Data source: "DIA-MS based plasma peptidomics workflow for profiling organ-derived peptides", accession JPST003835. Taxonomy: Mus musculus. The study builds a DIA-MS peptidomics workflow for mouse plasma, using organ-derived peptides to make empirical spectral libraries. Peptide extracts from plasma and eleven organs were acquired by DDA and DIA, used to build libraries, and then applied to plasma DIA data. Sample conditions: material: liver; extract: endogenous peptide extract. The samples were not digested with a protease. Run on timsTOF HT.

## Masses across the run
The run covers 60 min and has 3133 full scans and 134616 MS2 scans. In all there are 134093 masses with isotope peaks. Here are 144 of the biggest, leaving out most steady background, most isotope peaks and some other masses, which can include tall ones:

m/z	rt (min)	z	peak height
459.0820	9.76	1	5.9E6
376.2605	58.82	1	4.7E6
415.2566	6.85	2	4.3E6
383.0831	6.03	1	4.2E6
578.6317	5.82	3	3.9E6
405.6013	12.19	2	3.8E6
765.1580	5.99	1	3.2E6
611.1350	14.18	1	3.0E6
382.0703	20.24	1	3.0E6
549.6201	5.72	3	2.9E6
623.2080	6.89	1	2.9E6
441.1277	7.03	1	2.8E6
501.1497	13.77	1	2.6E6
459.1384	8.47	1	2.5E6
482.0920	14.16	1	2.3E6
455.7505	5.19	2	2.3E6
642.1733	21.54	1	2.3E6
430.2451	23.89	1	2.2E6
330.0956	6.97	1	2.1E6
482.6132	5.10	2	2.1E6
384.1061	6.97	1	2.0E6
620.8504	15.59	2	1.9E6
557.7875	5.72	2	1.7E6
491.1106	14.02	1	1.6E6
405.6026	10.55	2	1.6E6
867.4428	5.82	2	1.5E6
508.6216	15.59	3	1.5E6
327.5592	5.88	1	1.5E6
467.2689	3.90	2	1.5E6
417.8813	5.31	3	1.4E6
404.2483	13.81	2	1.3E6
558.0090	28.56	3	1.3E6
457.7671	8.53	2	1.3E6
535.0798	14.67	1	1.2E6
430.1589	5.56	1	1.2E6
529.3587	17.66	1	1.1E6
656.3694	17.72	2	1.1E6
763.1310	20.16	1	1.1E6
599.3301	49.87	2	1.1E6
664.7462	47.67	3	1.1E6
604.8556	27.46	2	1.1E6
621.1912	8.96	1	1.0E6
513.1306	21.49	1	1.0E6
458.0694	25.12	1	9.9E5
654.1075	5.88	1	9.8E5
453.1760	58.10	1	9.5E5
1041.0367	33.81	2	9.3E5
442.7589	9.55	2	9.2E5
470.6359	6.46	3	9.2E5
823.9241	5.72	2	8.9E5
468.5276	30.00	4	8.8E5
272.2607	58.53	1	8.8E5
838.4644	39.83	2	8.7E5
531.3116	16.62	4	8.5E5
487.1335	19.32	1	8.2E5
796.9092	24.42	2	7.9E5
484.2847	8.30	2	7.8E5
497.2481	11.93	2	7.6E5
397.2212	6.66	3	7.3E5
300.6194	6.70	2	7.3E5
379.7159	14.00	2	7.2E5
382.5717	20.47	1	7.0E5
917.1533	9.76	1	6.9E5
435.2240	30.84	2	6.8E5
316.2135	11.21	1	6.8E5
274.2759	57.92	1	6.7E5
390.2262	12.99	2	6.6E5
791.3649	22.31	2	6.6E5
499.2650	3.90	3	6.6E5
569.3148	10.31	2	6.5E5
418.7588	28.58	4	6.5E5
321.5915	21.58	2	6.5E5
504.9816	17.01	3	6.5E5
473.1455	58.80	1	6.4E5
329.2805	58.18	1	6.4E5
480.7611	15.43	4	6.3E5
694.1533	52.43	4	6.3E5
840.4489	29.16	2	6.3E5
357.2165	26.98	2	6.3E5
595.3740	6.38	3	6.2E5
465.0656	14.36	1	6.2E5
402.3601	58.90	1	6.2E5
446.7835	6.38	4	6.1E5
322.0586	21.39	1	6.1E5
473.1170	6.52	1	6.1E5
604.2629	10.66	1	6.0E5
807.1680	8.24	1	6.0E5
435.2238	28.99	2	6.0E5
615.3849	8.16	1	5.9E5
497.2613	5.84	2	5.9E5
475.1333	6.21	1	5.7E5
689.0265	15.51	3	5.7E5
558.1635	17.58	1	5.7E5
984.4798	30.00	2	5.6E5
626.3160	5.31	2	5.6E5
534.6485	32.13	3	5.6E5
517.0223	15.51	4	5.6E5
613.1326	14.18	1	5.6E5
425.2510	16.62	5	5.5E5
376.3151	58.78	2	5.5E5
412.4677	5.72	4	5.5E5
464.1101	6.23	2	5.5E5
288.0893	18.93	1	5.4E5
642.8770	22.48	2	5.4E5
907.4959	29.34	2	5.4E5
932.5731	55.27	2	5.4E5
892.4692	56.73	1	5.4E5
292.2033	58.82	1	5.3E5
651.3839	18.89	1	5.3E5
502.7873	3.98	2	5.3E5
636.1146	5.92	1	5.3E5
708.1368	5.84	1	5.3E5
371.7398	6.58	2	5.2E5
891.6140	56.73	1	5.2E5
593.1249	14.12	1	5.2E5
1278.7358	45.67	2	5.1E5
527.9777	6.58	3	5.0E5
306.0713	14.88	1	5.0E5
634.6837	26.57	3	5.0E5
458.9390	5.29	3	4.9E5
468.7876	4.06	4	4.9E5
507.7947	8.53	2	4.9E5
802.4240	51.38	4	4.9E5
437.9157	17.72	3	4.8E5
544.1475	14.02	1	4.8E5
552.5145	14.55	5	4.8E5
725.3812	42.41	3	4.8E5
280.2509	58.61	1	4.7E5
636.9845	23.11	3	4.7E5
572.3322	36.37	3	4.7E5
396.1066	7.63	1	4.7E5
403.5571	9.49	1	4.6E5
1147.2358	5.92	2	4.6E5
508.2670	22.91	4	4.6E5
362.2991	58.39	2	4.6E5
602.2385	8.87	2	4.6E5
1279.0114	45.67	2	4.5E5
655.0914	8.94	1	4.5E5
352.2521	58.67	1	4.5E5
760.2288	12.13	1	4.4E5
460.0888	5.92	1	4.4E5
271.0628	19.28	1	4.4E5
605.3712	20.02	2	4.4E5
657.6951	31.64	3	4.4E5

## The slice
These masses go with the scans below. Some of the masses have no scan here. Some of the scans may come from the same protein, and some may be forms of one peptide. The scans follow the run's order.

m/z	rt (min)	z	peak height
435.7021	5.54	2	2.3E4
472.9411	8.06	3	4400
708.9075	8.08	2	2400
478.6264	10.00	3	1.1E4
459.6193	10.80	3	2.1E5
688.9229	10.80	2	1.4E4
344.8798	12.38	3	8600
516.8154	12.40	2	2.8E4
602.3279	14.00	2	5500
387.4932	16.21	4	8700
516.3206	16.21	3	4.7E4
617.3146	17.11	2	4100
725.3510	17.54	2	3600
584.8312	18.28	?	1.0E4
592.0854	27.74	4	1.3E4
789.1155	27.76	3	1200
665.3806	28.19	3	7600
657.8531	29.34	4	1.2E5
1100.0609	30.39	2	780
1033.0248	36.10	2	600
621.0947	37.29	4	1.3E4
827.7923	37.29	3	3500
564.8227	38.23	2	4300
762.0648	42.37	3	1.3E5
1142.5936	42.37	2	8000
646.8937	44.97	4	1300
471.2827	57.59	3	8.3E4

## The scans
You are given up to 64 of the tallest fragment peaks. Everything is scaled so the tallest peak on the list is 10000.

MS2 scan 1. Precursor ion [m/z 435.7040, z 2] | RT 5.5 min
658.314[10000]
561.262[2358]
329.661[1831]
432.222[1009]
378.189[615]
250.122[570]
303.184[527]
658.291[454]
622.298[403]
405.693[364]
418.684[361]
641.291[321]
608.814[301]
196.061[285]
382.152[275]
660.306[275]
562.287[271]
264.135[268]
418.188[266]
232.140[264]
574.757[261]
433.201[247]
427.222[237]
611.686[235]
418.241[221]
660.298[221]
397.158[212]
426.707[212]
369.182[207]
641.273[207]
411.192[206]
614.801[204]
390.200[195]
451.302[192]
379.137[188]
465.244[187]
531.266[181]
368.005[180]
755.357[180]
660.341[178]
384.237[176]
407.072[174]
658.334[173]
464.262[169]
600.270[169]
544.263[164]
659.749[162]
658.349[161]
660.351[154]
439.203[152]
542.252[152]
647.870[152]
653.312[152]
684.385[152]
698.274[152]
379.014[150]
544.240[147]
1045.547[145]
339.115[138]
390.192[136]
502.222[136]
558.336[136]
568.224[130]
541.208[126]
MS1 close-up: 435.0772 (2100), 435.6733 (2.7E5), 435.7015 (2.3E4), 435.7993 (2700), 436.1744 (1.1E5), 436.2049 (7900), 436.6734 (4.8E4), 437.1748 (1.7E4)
ID: DPPEEAGR
Confidence in the match: 0.99
Source protein: COX assembly mitochondrial protein 2 homolog (Cmc2, Q8K199)
Fragment ions:
* 232.140 = y2
* 329.661 = y6(2+)
* 369.182 = y7-H2O(2+)
* 378.189 = y7(2+)
* 432.222 = y4
* 544.240 = y5-NH3
* 561.262 = y5
* 568.224 = b5
* 641.291 = y6-NH3
* 658.314 = y6

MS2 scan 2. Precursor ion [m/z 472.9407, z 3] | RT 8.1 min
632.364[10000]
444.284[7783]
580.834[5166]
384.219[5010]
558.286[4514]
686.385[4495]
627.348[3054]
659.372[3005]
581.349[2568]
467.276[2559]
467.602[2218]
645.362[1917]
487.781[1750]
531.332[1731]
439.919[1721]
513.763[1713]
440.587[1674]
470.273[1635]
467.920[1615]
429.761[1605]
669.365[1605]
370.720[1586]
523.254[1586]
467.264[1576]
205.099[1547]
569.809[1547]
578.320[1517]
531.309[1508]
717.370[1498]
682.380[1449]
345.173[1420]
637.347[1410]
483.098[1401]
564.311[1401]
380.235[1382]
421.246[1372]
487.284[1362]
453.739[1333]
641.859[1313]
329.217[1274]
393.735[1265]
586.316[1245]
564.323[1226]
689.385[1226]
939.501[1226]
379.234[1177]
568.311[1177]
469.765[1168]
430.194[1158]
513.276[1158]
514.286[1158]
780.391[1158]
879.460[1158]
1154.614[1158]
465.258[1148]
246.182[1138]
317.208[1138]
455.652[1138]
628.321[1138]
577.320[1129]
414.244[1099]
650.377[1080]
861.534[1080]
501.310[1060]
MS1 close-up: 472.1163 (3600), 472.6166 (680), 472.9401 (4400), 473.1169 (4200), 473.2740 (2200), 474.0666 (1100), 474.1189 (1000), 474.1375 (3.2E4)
ID: KQSVDKVTSPTKV
Confidence in the match: 0.99
Source protein: Caldesmon 1 (Cald1, E9QA15)
Fragment ions:
* 246.182 = y2
* 329.217 = y3-H2O
* 384.219 = b7-H2O(2+)
* 430.194 = internal QSVD
* 444.284 = y4
* 467.264 = parent-NH3(3+)
* 467.602 = parent-NH3(3+) isotope
* 487.781 = y9(2+)
* 514.286 = y5-NH3
* 531.309 = y5
* 558.286 = b5
* 577.320 = b11-H2O(2+)
* 580.834 = y11(2+)
* 586.316 = b11(2+)
* 632.364 = y6
* 641.859 = b12-NH3(2+)
* 650.377 = b12(2+)
* 669.365 = b6-NH3
* 686.385 = b6
* 1154.614 = b11-NH3

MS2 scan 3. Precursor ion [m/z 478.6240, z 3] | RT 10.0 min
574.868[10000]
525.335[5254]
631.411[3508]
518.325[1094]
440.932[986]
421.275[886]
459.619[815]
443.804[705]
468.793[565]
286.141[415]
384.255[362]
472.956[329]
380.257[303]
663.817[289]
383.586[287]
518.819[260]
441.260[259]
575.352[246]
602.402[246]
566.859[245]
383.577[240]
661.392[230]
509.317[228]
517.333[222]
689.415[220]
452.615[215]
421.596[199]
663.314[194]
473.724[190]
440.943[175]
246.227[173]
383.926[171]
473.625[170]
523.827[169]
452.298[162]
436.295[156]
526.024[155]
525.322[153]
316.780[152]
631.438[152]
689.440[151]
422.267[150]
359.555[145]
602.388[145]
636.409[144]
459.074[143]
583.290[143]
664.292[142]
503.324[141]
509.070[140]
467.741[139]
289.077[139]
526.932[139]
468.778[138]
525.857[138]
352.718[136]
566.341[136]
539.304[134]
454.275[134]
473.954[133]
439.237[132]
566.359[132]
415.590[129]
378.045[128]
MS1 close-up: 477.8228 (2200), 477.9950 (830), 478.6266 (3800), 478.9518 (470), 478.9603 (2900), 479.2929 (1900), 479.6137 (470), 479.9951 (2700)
ID: GDIVYKRVSKRI
Confidence in the match: 0.99
Source protein: Fatty acid-binding protein, liver (Fabp1, P12710)
Fragment ions:
* 286.141 = b3
* 421.275 = y10(3+)
* 443.804 = y7(2+)
* 459.619 = y11(3+)
* 472.956 = parent-NH3(3+)
* 525.335 = y8(2+)
* 566.359 = y9-NH3(2+)
* 574.868 = y9(2+)
* 602.402 = y5
* 631.411 = y10(2+)

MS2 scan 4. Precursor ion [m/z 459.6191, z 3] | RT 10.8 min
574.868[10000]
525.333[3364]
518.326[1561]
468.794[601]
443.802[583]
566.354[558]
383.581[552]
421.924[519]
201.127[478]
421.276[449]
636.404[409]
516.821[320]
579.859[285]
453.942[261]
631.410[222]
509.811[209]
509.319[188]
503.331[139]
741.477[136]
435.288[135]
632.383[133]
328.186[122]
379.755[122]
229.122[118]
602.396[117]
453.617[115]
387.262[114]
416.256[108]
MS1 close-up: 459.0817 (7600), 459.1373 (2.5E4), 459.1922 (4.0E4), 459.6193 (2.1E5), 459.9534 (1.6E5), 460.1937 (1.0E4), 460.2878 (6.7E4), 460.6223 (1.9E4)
Compared with scan 3, this peptide measures about 57.01 Da lighter. Shared peaks include scan 3's y5, y7(2+), y8(2+), y9(2+), y10(2+) and y10(3+).
ID: DIVYKRVSKRI
Confidence in the match: 0.99
Source protein: Fatty acid-binding protein, liver (Fabp1, P12710)
Fragment ions:
* 201.127 = a2
* 328.186 = b3
* 379.755 = y6(2+)
* 383.581 = y9(3+)
* 421.276 = y10(3+)
* 435.288 = y7-NH3(2+)
* 443.802 = y7(2+)
* 453.617 = parent-H2O(3+)
* 453.942 = parent-NH3(3+)
* 503.331 = y4
* 516.821 = y8-NH3(2+)
* 525.333 = y8(2+)
* 566.354 = y9-NH3(2+)
* 574.868 = y9(2+)
* 602.396 = y5
* 631.410 = y10(2+)
* 741.477 = y6-NH3

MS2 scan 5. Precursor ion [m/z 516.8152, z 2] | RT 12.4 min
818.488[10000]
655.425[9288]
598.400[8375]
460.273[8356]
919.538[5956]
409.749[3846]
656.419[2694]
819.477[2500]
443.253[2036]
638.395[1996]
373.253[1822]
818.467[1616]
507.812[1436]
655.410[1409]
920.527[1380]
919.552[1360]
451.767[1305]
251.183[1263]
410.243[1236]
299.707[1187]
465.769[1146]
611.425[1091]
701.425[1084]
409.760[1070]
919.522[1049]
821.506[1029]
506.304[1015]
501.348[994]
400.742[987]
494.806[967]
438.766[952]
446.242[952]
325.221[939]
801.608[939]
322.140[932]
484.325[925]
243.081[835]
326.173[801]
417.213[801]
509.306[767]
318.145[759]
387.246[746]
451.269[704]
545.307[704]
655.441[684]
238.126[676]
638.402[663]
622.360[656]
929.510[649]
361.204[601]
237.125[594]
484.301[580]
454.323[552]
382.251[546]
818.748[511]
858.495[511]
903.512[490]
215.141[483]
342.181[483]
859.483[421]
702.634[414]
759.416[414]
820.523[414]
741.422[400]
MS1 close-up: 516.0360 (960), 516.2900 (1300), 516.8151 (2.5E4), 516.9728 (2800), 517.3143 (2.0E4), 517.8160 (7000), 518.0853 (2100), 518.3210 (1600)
ID: ITYGPKVVR
Confidence in the match: 0.99
Source protein: Fatty acid-binding protein, liver (Fabp1, P12710)
Fragment ions:
* 215.141 = b2
* 251.183 = y4(2+)
* 299.707 = y5(2+)
* 318.145 = internal YGP
* 322.140 = internal TYG
* 325.221 = internal PKV
* 373.253 = y3
* 409.749 = y7(2+)
* 417.213 = b4-H2O
* 446.242 = internal YGPK
* 451.269 = y8-H2O(2+)
* 451.767 = y8-NH3(2+)
* 460.273 = y8(2+)
* 484.325 = y4-NH3
* 501.348 = y4
* 507.812 = parent-H2O(2+)
* 598.400 = y5
* 638.395 = y6-NH3
* 655.425 = y6
* 741.422 = b7-H2O
* 818.488 = y7
* 858.495 = b8
* 919.538 = y8

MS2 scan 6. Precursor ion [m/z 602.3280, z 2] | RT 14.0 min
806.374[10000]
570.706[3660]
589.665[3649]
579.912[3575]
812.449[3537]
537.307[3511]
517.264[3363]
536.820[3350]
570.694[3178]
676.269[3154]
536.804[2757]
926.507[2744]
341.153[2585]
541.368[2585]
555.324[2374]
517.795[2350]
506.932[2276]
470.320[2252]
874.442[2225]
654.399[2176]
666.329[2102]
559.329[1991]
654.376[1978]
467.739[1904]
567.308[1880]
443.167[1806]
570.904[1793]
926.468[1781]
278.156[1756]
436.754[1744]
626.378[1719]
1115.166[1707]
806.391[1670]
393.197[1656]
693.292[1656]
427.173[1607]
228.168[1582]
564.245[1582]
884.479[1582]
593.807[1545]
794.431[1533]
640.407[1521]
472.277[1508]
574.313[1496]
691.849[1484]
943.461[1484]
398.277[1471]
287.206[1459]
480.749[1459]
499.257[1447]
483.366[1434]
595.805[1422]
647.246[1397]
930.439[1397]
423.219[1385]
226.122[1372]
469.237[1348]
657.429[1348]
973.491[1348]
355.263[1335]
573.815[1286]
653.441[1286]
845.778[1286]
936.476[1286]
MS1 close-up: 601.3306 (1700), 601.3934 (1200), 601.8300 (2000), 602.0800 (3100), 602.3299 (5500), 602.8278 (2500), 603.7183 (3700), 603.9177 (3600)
ID: AVVKLEGDNKM
Confidence in the match: 0.99
Source protein: Fatty acid-binding protein, liver (Fabp1, P12710)
Fragment ions:
* 278.156 = y2
* 398.277 = b4
* 467.739 = y8(2+)
* 517.264 = y9(2+)
* 564.245 = y5
* 593.807 = parent-NH3(2+)
* 640.407 = b6
* 676.269 = y6-NH3
* 693.292 = y6
* 794.431 = b8-H2O
* 806.374 = y7
* 812.449 = b8
* 926.507 = b9

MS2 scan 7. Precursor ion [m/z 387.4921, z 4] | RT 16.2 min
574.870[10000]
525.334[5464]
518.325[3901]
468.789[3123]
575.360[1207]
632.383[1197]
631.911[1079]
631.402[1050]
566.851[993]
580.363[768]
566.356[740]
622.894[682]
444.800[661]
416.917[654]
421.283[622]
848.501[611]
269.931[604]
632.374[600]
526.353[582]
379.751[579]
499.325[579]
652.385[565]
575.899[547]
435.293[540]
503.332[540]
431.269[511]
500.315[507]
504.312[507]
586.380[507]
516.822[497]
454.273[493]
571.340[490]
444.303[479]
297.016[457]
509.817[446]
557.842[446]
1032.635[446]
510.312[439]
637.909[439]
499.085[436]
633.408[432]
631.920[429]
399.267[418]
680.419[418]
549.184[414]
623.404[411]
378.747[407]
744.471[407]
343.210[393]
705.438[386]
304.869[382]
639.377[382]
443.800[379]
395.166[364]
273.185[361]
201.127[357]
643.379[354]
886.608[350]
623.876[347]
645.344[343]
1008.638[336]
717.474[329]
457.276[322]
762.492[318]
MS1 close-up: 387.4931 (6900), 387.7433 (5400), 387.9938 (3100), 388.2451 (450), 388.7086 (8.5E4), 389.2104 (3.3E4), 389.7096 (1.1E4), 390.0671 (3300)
Relative to scan 3, this peptide measures about 113.09 Da heavier. The peaks in common include scan 3's y7(2+), y8(2+), y9(2+), y10(2+) and y10(3+).
ID: LGDIVYKRVSKRI
Confidence in the match: 0.99
Source protein: Fatty acid-binding protein, liver (Fabp1, P12710)
Fragment ions:
* 343.210 = internal RVS
* 379.751 = y6(2+)
* 399.267 = y3-NH3
* 421.283 = y10(3+)
* 435.293 = y7-NH3(2+)
* 443.800 = y7(2+)
* 503.332 = y4
* 516.822 = y8-NH3(2+)
* 525.334 = y8(2+)
* 566.356 = y9-NH3(2+)
* 574.870 = y9(2+)
* 622.894 = y10-NH3(2+)
* 631.402 = y10(2+)
* 680.419 = y11-NH3(2+)
* 886.608 = y7
* 1032.635 = y8-NH3

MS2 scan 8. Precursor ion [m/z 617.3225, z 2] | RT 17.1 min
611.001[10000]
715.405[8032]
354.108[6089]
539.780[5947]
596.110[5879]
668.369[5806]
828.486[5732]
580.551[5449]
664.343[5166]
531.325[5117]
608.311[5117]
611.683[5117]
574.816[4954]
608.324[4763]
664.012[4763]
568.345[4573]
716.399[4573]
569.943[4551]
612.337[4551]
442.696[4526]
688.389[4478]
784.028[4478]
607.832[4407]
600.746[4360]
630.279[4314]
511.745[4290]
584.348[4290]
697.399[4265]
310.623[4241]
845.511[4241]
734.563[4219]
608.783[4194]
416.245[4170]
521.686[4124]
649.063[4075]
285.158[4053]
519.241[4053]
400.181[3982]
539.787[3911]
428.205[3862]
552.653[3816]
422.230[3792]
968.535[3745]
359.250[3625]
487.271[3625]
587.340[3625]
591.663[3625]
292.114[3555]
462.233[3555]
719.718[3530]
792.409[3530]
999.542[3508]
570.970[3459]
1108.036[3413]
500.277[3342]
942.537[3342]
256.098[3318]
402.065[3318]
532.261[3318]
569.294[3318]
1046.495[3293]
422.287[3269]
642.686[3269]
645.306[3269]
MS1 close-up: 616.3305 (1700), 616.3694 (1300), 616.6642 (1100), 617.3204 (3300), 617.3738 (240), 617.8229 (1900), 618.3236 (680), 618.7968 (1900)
ID: GIKSVTELNGDT
Confidence in the match: 0.90
Source protein: Fatty acid-binding protein, liver (Fabp1, P12710)
Fragment ions:
* 285.158 = internal LNG
* 292.114 = y3
* 400.181 = internal LNGD
* 500.277 = b10(2+)
* 519.241 = y5
* 532.261 = y10(2+)
* 568.345 = b6-H2O
* 608.311 = parent-H2O(2+)
* 630.279 = y6-H2O
* 697.399 = b7-H2O
* 715.405 = b7
* 828.486 = b8
* 942.537 = b9
* 999.542 = b10
* 1046.495 = y10-NH3

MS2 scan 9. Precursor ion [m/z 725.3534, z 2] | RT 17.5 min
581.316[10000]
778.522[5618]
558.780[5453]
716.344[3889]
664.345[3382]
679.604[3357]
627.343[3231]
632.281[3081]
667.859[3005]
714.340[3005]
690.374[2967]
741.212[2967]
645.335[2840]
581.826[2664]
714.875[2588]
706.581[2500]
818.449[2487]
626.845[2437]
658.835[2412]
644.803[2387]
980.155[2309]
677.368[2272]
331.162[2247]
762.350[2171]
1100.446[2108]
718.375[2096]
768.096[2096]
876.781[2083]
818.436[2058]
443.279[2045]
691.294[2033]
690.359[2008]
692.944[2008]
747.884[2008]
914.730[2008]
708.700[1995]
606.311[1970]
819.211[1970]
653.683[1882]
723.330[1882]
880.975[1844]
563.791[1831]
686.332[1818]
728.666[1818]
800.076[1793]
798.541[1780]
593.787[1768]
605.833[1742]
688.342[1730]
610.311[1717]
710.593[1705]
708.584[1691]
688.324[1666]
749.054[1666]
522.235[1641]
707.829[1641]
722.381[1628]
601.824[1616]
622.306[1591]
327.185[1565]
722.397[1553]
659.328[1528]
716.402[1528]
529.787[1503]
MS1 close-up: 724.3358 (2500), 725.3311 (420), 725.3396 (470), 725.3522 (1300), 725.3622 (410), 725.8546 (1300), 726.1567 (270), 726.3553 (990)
ID: (+42.01)-MDSKQQTVRLSD
Confidence in the match: 0.90
Source protein: Estradiol 17 beta-dehydrogenase 5 (Akr1c6, P70694)
Fragment ions:
* 331.162 = internal DSK
* 558.780 = b9(2+)
* 581.316 = y10(2+)
* 606.311 = b10-H2O(2+)
* 632.281 = b5
* 658.835 = b11(2+)
* 690.374 = y6
* 716.344 = parent-H2O(2+)
* 818.436 = y7

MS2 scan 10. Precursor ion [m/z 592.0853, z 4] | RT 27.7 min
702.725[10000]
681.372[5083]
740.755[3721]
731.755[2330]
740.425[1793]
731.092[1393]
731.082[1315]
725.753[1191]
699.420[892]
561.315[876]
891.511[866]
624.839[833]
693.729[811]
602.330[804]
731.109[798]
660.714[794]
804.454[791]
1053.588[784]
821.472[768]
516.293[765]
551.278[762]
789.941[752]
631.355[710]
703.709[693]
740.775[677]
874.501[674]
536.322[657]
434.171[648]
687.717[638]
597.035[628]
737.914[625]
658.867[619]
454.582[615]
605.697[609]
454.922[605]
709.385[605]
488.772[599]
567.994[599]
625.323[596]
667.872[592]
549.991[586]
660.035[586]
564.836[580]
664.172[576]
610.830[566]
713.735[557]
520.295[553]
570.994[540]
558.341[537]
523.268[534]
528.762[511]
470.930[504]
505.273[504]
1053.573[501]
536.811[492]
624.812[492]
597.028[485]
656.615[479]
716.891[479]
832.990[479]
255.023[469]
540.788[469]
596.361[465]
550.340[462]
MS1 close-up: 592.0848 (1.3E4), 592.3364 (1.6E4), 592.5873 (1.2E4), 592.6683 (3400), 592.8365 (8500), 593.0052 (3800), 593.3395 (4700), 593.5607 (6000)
ID: SMAKKYNRTPALIALRYQLQ
Confidence in the match: 0.90
Source protein: Estradiol 17 beta-dehydrogenase 5 (Akr1c6, P70694) (or a close relative)
Fragment ions:
* 454.582 = b12(3+)
* 540.788 = b9(2+)
* 551.278 = y4
* 561.315 = internal LRYQ
* 605.697 = b16(3+)
* 624.839 = b11(2+)
* 660.035 = b17(3+)
* 681.372 = b12(2+)
* 702.725 = b18(3+)
* 737.914 = b13(2+)
* 740.425 = b19(3+)
* 740.755 = b19(3+) isotope
* 821.472 = b15-NH3(2+)
* 891.511 = y7
* 1053.588 = b18(2+)

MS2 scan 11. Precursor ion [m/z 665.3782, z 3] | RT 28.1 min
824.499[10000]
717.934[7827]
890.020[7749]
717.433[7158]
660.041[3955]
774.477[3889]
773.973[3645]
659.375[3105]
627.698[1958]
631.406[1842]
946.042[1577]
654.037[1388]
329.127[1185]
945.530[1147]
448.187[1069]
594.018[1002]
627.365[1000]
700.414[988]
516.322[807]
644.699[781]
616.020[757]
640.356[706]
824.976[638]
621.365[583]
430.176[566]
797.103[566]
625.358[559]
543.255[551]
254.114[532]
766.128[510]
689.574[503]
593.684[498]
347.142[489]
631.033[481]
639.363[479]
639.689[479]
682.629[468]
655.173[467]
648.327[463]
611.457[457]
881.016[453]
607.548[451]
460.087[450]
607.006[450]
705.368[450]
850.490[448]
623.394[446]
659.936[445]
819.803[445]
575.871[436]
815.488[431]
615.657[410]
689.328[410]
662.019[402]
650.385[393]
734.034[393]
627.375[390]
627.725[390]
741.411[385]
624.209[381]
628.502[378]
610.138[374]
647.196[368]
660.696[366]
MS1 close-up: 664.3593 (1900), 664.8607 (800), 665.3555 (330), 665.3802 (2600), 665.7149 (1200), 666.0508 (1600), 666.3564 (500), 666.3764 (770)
ID: NTMTLGDIVYKRVSKRI
Confidence in the match: 0.90
Source protein: Fatty acid-binding protein, liver (Fabp1, P12710)
Fragment ions:
* 329.127 = b3-H2O
* 347.142 = b3
* 430.176 = b4-H2O
* 448.187 = b4
* 516.322 = y8-H2O(2+)
* 543.255 = b5-H2O
* 593.684 = y15(3+)
* 594.018 = y15(3+) isotope
* 627.365 = y16(3+)
* 627.698 = y16(3+) isotope
* 631.406 = y10(2+)
* 659.375 = parent-H2O(3+)
* 717.433 = y12(2+)
* 717.934 = y12(2+) isotope
* 773.973 = y13(2+)
* 774.477 = y13(2+) isotope
* 815.488 = y14-H2O(2+)
* 824.499 = y14(2+)
* 881.016 = y15-H2O(2+)
* 890.020 = y15(2+)

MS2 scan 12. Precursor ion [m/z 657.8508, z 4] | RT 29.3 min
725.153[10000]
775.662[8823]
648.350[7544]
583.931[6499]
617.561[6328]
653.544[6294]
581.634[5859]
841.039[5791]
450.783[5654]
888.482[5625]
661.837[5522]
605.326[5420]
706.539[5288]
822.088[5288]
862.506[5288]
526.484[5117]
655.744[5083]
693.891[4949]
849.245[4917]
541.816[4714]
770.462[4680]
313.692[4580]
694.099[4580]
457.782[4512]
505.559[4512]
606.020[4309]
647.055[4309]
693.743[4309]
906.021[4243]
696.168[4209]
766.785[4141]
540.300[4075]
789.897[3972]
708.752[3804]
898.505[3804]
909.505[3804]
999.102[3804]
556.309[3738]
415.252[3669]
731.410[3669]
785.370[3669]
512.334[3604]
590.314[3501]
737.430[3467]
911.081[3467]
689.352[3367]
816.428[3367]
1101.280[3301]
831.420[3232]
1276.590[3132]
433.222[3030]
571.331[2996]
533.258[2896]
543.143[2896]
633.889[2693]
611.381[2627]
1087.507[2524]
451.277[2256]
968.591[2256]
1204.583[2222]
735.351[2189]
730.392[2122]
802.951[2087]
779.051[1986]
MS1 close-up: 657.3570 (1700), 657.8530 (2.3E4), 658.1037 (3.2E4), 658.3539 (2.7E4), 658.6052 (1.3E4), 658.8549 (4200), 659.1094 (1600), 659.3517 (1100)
ID: no confident match

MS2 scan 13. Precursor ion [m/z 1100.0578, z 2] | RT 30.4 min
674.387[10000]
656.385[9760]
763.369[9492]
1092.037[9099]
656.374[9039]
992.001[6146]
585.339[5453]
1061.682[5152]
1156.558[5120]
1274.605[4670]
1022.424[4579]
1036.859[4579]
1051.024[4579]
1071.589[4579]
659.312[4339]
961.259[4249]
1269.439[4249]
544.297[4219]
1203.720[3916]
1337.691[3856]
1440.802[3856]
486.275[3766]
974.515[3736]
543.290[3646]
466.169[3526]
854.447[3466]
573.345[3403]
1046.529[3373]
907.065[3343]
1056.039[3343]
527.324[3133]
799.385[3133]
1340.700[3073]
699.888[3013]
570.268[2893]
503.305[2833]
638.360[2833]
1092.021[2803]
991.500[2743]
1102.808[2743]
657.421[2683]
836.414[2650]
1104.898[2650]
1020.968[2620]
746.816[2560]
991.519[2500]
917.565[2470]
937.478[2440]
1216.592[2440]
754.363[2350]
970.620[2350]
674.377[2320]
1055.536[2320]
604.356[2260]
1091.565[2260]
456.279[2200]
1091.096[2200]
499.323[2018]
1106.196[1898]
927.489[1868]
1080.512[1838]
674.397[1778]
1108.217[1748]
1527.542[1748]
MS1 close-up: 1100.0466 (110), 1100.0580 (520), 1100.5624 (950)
ID: AFLGLTAPPGSKEAEAQANQQA
Confidence in the match: 0.90
Source protein: Adapter Sh3bgrl (Sh3bgrl, Q9JJU8)
Fragment ions:
* 585.339 = b6-H2O
* 656.374 = b7-H2O
* 659.312 = y6
* 674.387 = b7
* 754.363 = y15-H2O(2+)
* 763.369 = y15(2+)
* 927.489 = b19(2+)
* 991.500 = b20(2+)
* 992.001 = b20(2+) isotope
* 1046.529 = b21-H2O(2+)
* 1055.536 = b21(2+)
* 1056.039 = y21-NH3(2+)
* 1274.605 = y12
* 1340.700 = b14

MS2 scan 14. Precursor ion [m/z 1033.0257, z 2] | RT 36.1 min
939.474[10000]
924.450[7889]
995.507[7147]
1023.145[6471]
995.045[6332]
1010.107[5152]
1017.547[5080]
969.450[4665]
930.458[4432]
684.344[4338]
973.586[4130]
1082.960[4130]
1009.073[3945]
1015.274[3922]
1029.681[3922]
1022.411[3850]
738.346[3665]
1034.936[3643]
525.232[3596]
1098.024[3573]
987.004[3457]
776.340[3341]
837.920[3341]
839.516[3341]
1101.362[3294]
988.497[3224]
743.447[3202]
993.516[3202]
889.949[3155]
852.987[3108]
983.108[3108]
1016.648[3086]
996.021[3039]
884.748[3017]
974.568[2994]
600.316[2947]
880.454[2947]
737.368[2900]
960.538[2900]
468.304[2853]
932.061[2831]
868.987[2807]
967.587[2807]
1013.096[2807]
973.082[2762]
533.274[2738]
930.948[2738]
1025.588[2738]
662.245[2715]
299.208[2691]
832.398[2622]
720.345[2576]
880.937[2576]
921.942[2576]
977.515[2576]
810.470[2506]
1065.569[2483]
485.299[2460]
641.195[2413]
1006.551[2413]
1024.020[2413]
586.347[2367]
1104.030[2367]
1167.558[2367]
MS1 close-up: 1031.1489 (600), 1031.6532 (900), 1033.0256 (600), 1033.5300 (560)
ID: GIKSVTELNGDTITNTMTLG
Confidence in the match: 0.25
Source protein: Fatty acid-binding protein, liver (Fabp1, P12710), if the peptide is right
Fragment ions:
* 299.208 = b3
* 485.299 = b5
* 586.347 = b6
* 810.470 = b8-H2O
* 930.458 = b18-NH3(2+)
* 939.474 = y18-NH3(2+)
* 987.004 = b19-NH3(2+)
* 995.507 = b19(2+)
* 996.021 = y19-NH3(2+)
* 1024.020 = parent-H2O(2+)

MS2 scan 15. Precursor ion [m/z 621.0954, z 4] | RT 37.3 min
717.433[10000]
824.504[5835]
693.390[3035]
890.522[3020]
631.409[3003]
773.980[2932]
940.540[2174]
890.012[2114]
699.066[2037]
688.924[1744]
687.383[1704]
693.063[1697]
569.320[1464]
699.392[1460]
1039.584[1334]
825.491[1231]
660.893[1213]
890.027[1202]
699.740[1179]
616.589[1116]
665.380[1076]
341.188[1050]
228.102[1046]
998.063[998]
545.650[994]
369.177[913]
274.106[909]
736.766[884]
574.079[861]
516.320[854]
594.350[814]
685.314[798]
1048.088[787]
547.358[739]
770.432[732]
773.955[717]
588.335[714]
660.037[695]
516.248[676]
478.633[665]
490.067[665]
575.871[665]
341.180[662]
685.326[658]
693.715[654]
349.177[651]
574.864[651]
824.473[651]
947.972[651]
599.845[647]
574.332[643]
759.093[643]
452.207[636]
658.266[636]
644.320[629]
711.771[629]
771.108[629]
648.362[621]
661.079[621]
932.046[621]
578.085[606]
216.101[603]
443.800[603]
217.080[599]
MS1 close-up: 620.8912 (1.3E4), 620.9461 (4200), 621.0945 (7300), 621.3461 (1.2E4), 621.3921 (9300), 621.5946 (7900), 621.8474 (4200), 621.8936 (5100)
Compared with scan 11, this peptide measures about 487.24 Da heavier. The peaks in common include that scan's y10(2+), y12(2+), y13(2+), y14(2+) and y15(2+).
ID: GDTITNTMTLGDIVYKRVSKRI
Confidence in the match: 0.99
Source protein: Fatty acid-binding protein, liver (Fabp1, P12710)
Fragment ions:
* 216.101 = internal TN
* 217.080 = internal DT
* 274.106 = b3
* 369.177 = b4-H2O
* 443.800 = y7(2+)
* 478.633 = y12(3+)
* 516.320 = y13(3+)
* 574.864 = y9(2+)
* 578.085 = y20(4+)
* 616.589 = parent-H2O(4+)
* 631.409 = y10(2+)
* 665.380 = y17(3+)
* 685.314 = b7-H2O
* 688.924 = y11(2+)
* 699.066 = y18(3+)
* 717.433 = y12(2+)
* 736.766 = y19(3+)
* 770.432 = y20(3+)
* 773.980 = y13(2+)
* 824.504 = y14(2+)
* 890.012 = y15(2+)
* 932.046 = y16-NH3(2+)
* 940.540 = y16(2+)
* 1039.584 = y18-NH3(2+)
* 1048.088 = y18(2+)

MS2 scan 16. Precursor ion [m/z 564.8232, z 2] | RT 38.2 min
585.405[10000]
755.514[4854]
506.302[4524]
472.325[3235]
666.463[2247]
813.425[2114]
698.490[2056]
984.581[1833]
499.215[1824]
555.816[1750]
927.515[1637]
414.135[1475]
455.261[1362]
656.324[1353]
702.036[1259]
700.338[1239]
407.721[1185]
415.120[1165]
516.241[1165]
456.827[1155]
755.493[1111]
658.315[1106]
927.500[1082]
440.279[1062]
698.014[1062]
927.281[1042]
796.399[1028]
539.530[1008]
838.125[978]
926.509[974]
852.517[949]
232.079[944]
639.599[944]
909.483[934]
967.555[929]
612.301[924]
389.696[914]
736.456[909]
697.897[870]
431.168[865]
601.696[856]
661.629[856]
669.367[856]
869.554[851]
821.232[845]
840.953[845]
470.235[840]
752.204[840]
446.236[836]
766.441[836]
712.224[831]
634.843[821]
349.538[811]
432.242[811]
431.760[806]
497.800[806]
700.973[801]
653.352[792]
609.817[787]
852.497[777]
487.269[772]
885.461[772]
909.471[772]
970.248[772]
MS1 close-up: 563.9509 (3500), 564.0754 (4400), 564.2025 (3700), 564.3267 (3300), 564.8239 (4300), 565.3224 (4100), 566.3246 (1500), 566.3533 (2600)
ID: GSDNGIIRLLA
Confidence in the match: 0.99
Source protein: WD repeat-containing protein 81 (Wdr81, Q5ND34)
Fragment ions:
* 472.325 = y4
* 555.816 = parent-H2O(2+)
* 585.405 = y5
* 698.490 = y6
* 755.514 = y7
* 796.399 = b8-NH3
* 813.425 = b8
* 852.517 = y8-NH3
* 869.554 = y8
* 909.483 = b9-NH3
* 926.509 = b9
* 967.555 = y9-NH3
* 984.581 = y9

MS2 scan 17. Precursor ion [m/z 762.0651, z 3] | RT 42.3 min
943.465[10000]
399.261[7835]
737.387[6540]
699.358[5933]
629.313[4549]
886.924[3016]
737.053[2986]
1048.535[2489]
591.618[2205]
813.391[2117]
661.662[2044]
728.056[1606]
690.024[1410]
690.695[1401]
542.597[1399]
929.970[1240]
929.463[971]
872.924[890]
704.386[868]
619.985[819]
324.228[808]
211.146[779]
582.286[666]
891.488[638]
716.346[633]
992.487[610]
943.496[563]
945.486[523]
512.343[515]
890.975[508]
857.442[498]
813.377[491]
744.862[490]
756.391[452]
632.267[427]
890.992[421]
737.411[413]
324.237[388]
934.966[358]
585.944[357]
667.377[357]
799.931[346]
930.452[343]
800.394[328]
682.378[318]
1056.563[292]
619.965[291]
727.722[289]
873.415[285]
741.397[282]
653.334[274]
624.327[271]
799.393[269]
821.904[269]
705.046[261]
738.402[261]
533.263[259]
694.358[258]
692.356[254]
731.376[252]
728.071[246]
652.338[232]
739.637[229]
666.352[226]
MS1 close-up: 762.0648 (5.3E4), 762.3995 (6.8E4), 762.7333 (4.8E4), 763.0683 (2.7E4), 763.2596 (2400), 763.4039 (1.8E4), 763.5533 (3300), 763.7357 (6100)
ID: (+42.01)-MDSKQQTVRLSDGHFIPILG
Confidence in the match: 0.90
Source protein: Estradiol 17 beta-dehydrogenase 5 (Akr1c6, P70694)
Fragment ions:
* 324.228 = internal IPI
* 399.261 = y4
* 512.343 = y5
* 632.267 = b5
* 716.346 = b12(2+)
* 744.862 = b13(2+)
* 756.391 = parent-NH3(3+)
* 813.391 = b14(2+)
* 886.924 = b15(2+)
* 890.992 = y16(2+)
* 891.488 = y16(2+) isotope
* 943.465 = b16(2+)
* 1048.535 = b18(2+)

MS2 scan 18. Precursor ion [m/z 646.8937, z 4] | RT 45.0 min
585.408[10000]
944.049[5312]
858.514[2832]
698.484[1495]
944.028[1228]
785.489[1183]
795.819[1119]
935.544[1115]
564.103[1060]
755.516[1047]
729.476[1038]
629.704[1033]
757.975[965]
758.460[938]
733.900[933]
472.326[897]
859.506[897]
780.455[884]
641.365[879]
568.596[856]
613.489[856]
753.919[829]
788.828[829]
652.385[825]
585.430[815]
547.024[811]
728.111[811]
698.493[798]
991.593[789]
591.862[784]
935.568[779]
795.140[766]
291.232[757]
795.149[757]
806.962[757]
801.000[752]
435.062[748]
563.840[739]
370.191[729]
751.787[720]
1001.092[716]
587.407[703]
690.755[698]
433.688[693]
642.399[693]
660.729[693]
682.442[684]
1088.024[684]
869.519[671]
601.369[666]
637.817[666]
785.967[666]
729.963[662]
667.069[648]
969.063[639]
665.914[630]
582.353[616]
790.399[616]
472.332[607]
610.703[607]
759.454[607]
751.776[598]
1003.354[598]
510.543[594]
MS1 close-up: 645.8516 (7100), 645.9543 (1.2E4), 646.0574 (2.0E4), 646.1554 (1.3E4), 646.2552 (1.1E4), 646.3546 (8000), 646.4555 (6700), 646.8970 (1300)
Relative to scan 16, the neutral mass is about 1455.91 Da heavier. The peaks in common include scan 16's y4, y5, y6 and y7.
ID: SLALLPTKRHLLLGSDNGIIRLLA
Confidence in the match: 0.90
Source protein: WD repeat-containing protein 81 (Wdr81, Q5ND34)
Fragment ions:
* 472.326 = y4
* 585.408 = y5
* 629.704 = b18(3+)
* 642.399 = parent-H2O(4+)
* 698.493 = y6
* 755.516 = y7
* 801.000 = b15(2+)
* 858.514 = b16(2+)
* 935.544 = b18-NH3(2+)
* 944.049 = b18(2+)
* 991.593 = b19-H2O(2+)

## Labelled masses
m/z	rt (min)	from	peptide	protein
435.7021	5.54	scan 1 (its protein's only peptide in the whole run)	DPPEEAGR	Cmc2 (rests on one peptide)
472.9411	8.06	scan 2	KQSVDKVTSPTKV	Cald1
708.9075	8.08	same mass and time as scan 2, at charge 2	KQSVDKVTSPTKV	Cald1
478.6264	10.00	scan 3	GDIVYKRVSKRI	Fabp1
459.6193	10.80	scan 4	DIVYKRVSKRI	Fabp1
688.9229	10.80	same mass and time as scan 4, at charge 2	DIVYKRVSKRI	Fabp1
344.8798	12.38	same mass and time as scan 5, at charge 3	ITYGPKVVR	Fabp1
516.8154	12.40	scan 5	ITYGPKVVR	Fabp1
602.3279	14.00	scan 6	AVVKLEGDNKM	Fabp1
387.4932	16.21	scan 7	LGDIVYKRVSKRI	Fabp1
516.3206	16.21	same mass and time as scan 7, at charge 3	LGDIVYKRVSKRI	Fabp1
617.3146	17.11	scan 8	GIKSVTELNGDT	Fabp1
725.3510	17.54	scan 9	(+42.01)-MDSKQQTVRLSD	Akr1c6
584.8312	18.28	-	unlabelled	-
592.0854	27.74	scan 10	SMAKKYNRTPALIALRYQLQ	Akr1c6 (or a close relative)
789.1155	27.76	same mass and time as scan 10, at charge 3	SMAKKYNRTPALIALRYQLQ	Akr1c6 (or a close relative)
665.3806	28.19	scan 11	NTMTLGDIVYKRVSKRI	Fabp1
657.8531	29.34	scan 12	unlabelled	-
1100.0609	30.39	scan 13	AFLGLTAPPGSKEAEAQANQQA	Sh3bgrl
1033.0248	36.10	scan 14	GIKSVTELNGDTITNTMTLG (only a guess)	Fabp1, if the peptide is right
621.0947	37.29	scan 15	GDTITNTMTLGDIVYKRVSKRI	Fabp1
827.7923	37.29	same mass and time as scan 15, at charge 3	GDTITNTMTLGDIVYKRVSKRI	Fabp1
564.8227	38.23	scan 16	GSDNGIIRLLA	Wdr81
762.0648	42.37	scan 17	(+42.01)-MDSKQQTVRLSDGHFIPILG	Akr1c6
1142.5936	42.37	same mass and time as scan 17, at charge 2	(+42.01)-MDSKQQTVRLSDGHFIPILG	Akr1c6
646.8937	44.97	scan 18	SLALLPTKRHLLLGSDNGIIRLLA	Wdr81
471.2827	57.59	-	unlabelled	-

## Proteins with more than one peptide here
- Scans 3, 4, 5, 6, 7, 8, 11 and 15: 8 peptides of Fatty acid-binding protein, liver (Fabp1, P12710). These scans cover residues 52-60, 81-91 and 97-127 of its 127 residues. Scan 14 may belong here too.
- Scans 9, 10 and 17: 3 peptides of Estradiol 17 beta-dehydrogenase 5 (Akr1c6, P70694). These scans cover residues 1-20 and 243-262 of its 323 residues. 1 of the peptides could also come from a close relative.
- Scans 16 and 18: 2 peptides of WD repeat-containing protein 81 (Wdr81, Q5ND34). These scans cover residues 1911-1934 of its 1934 residues.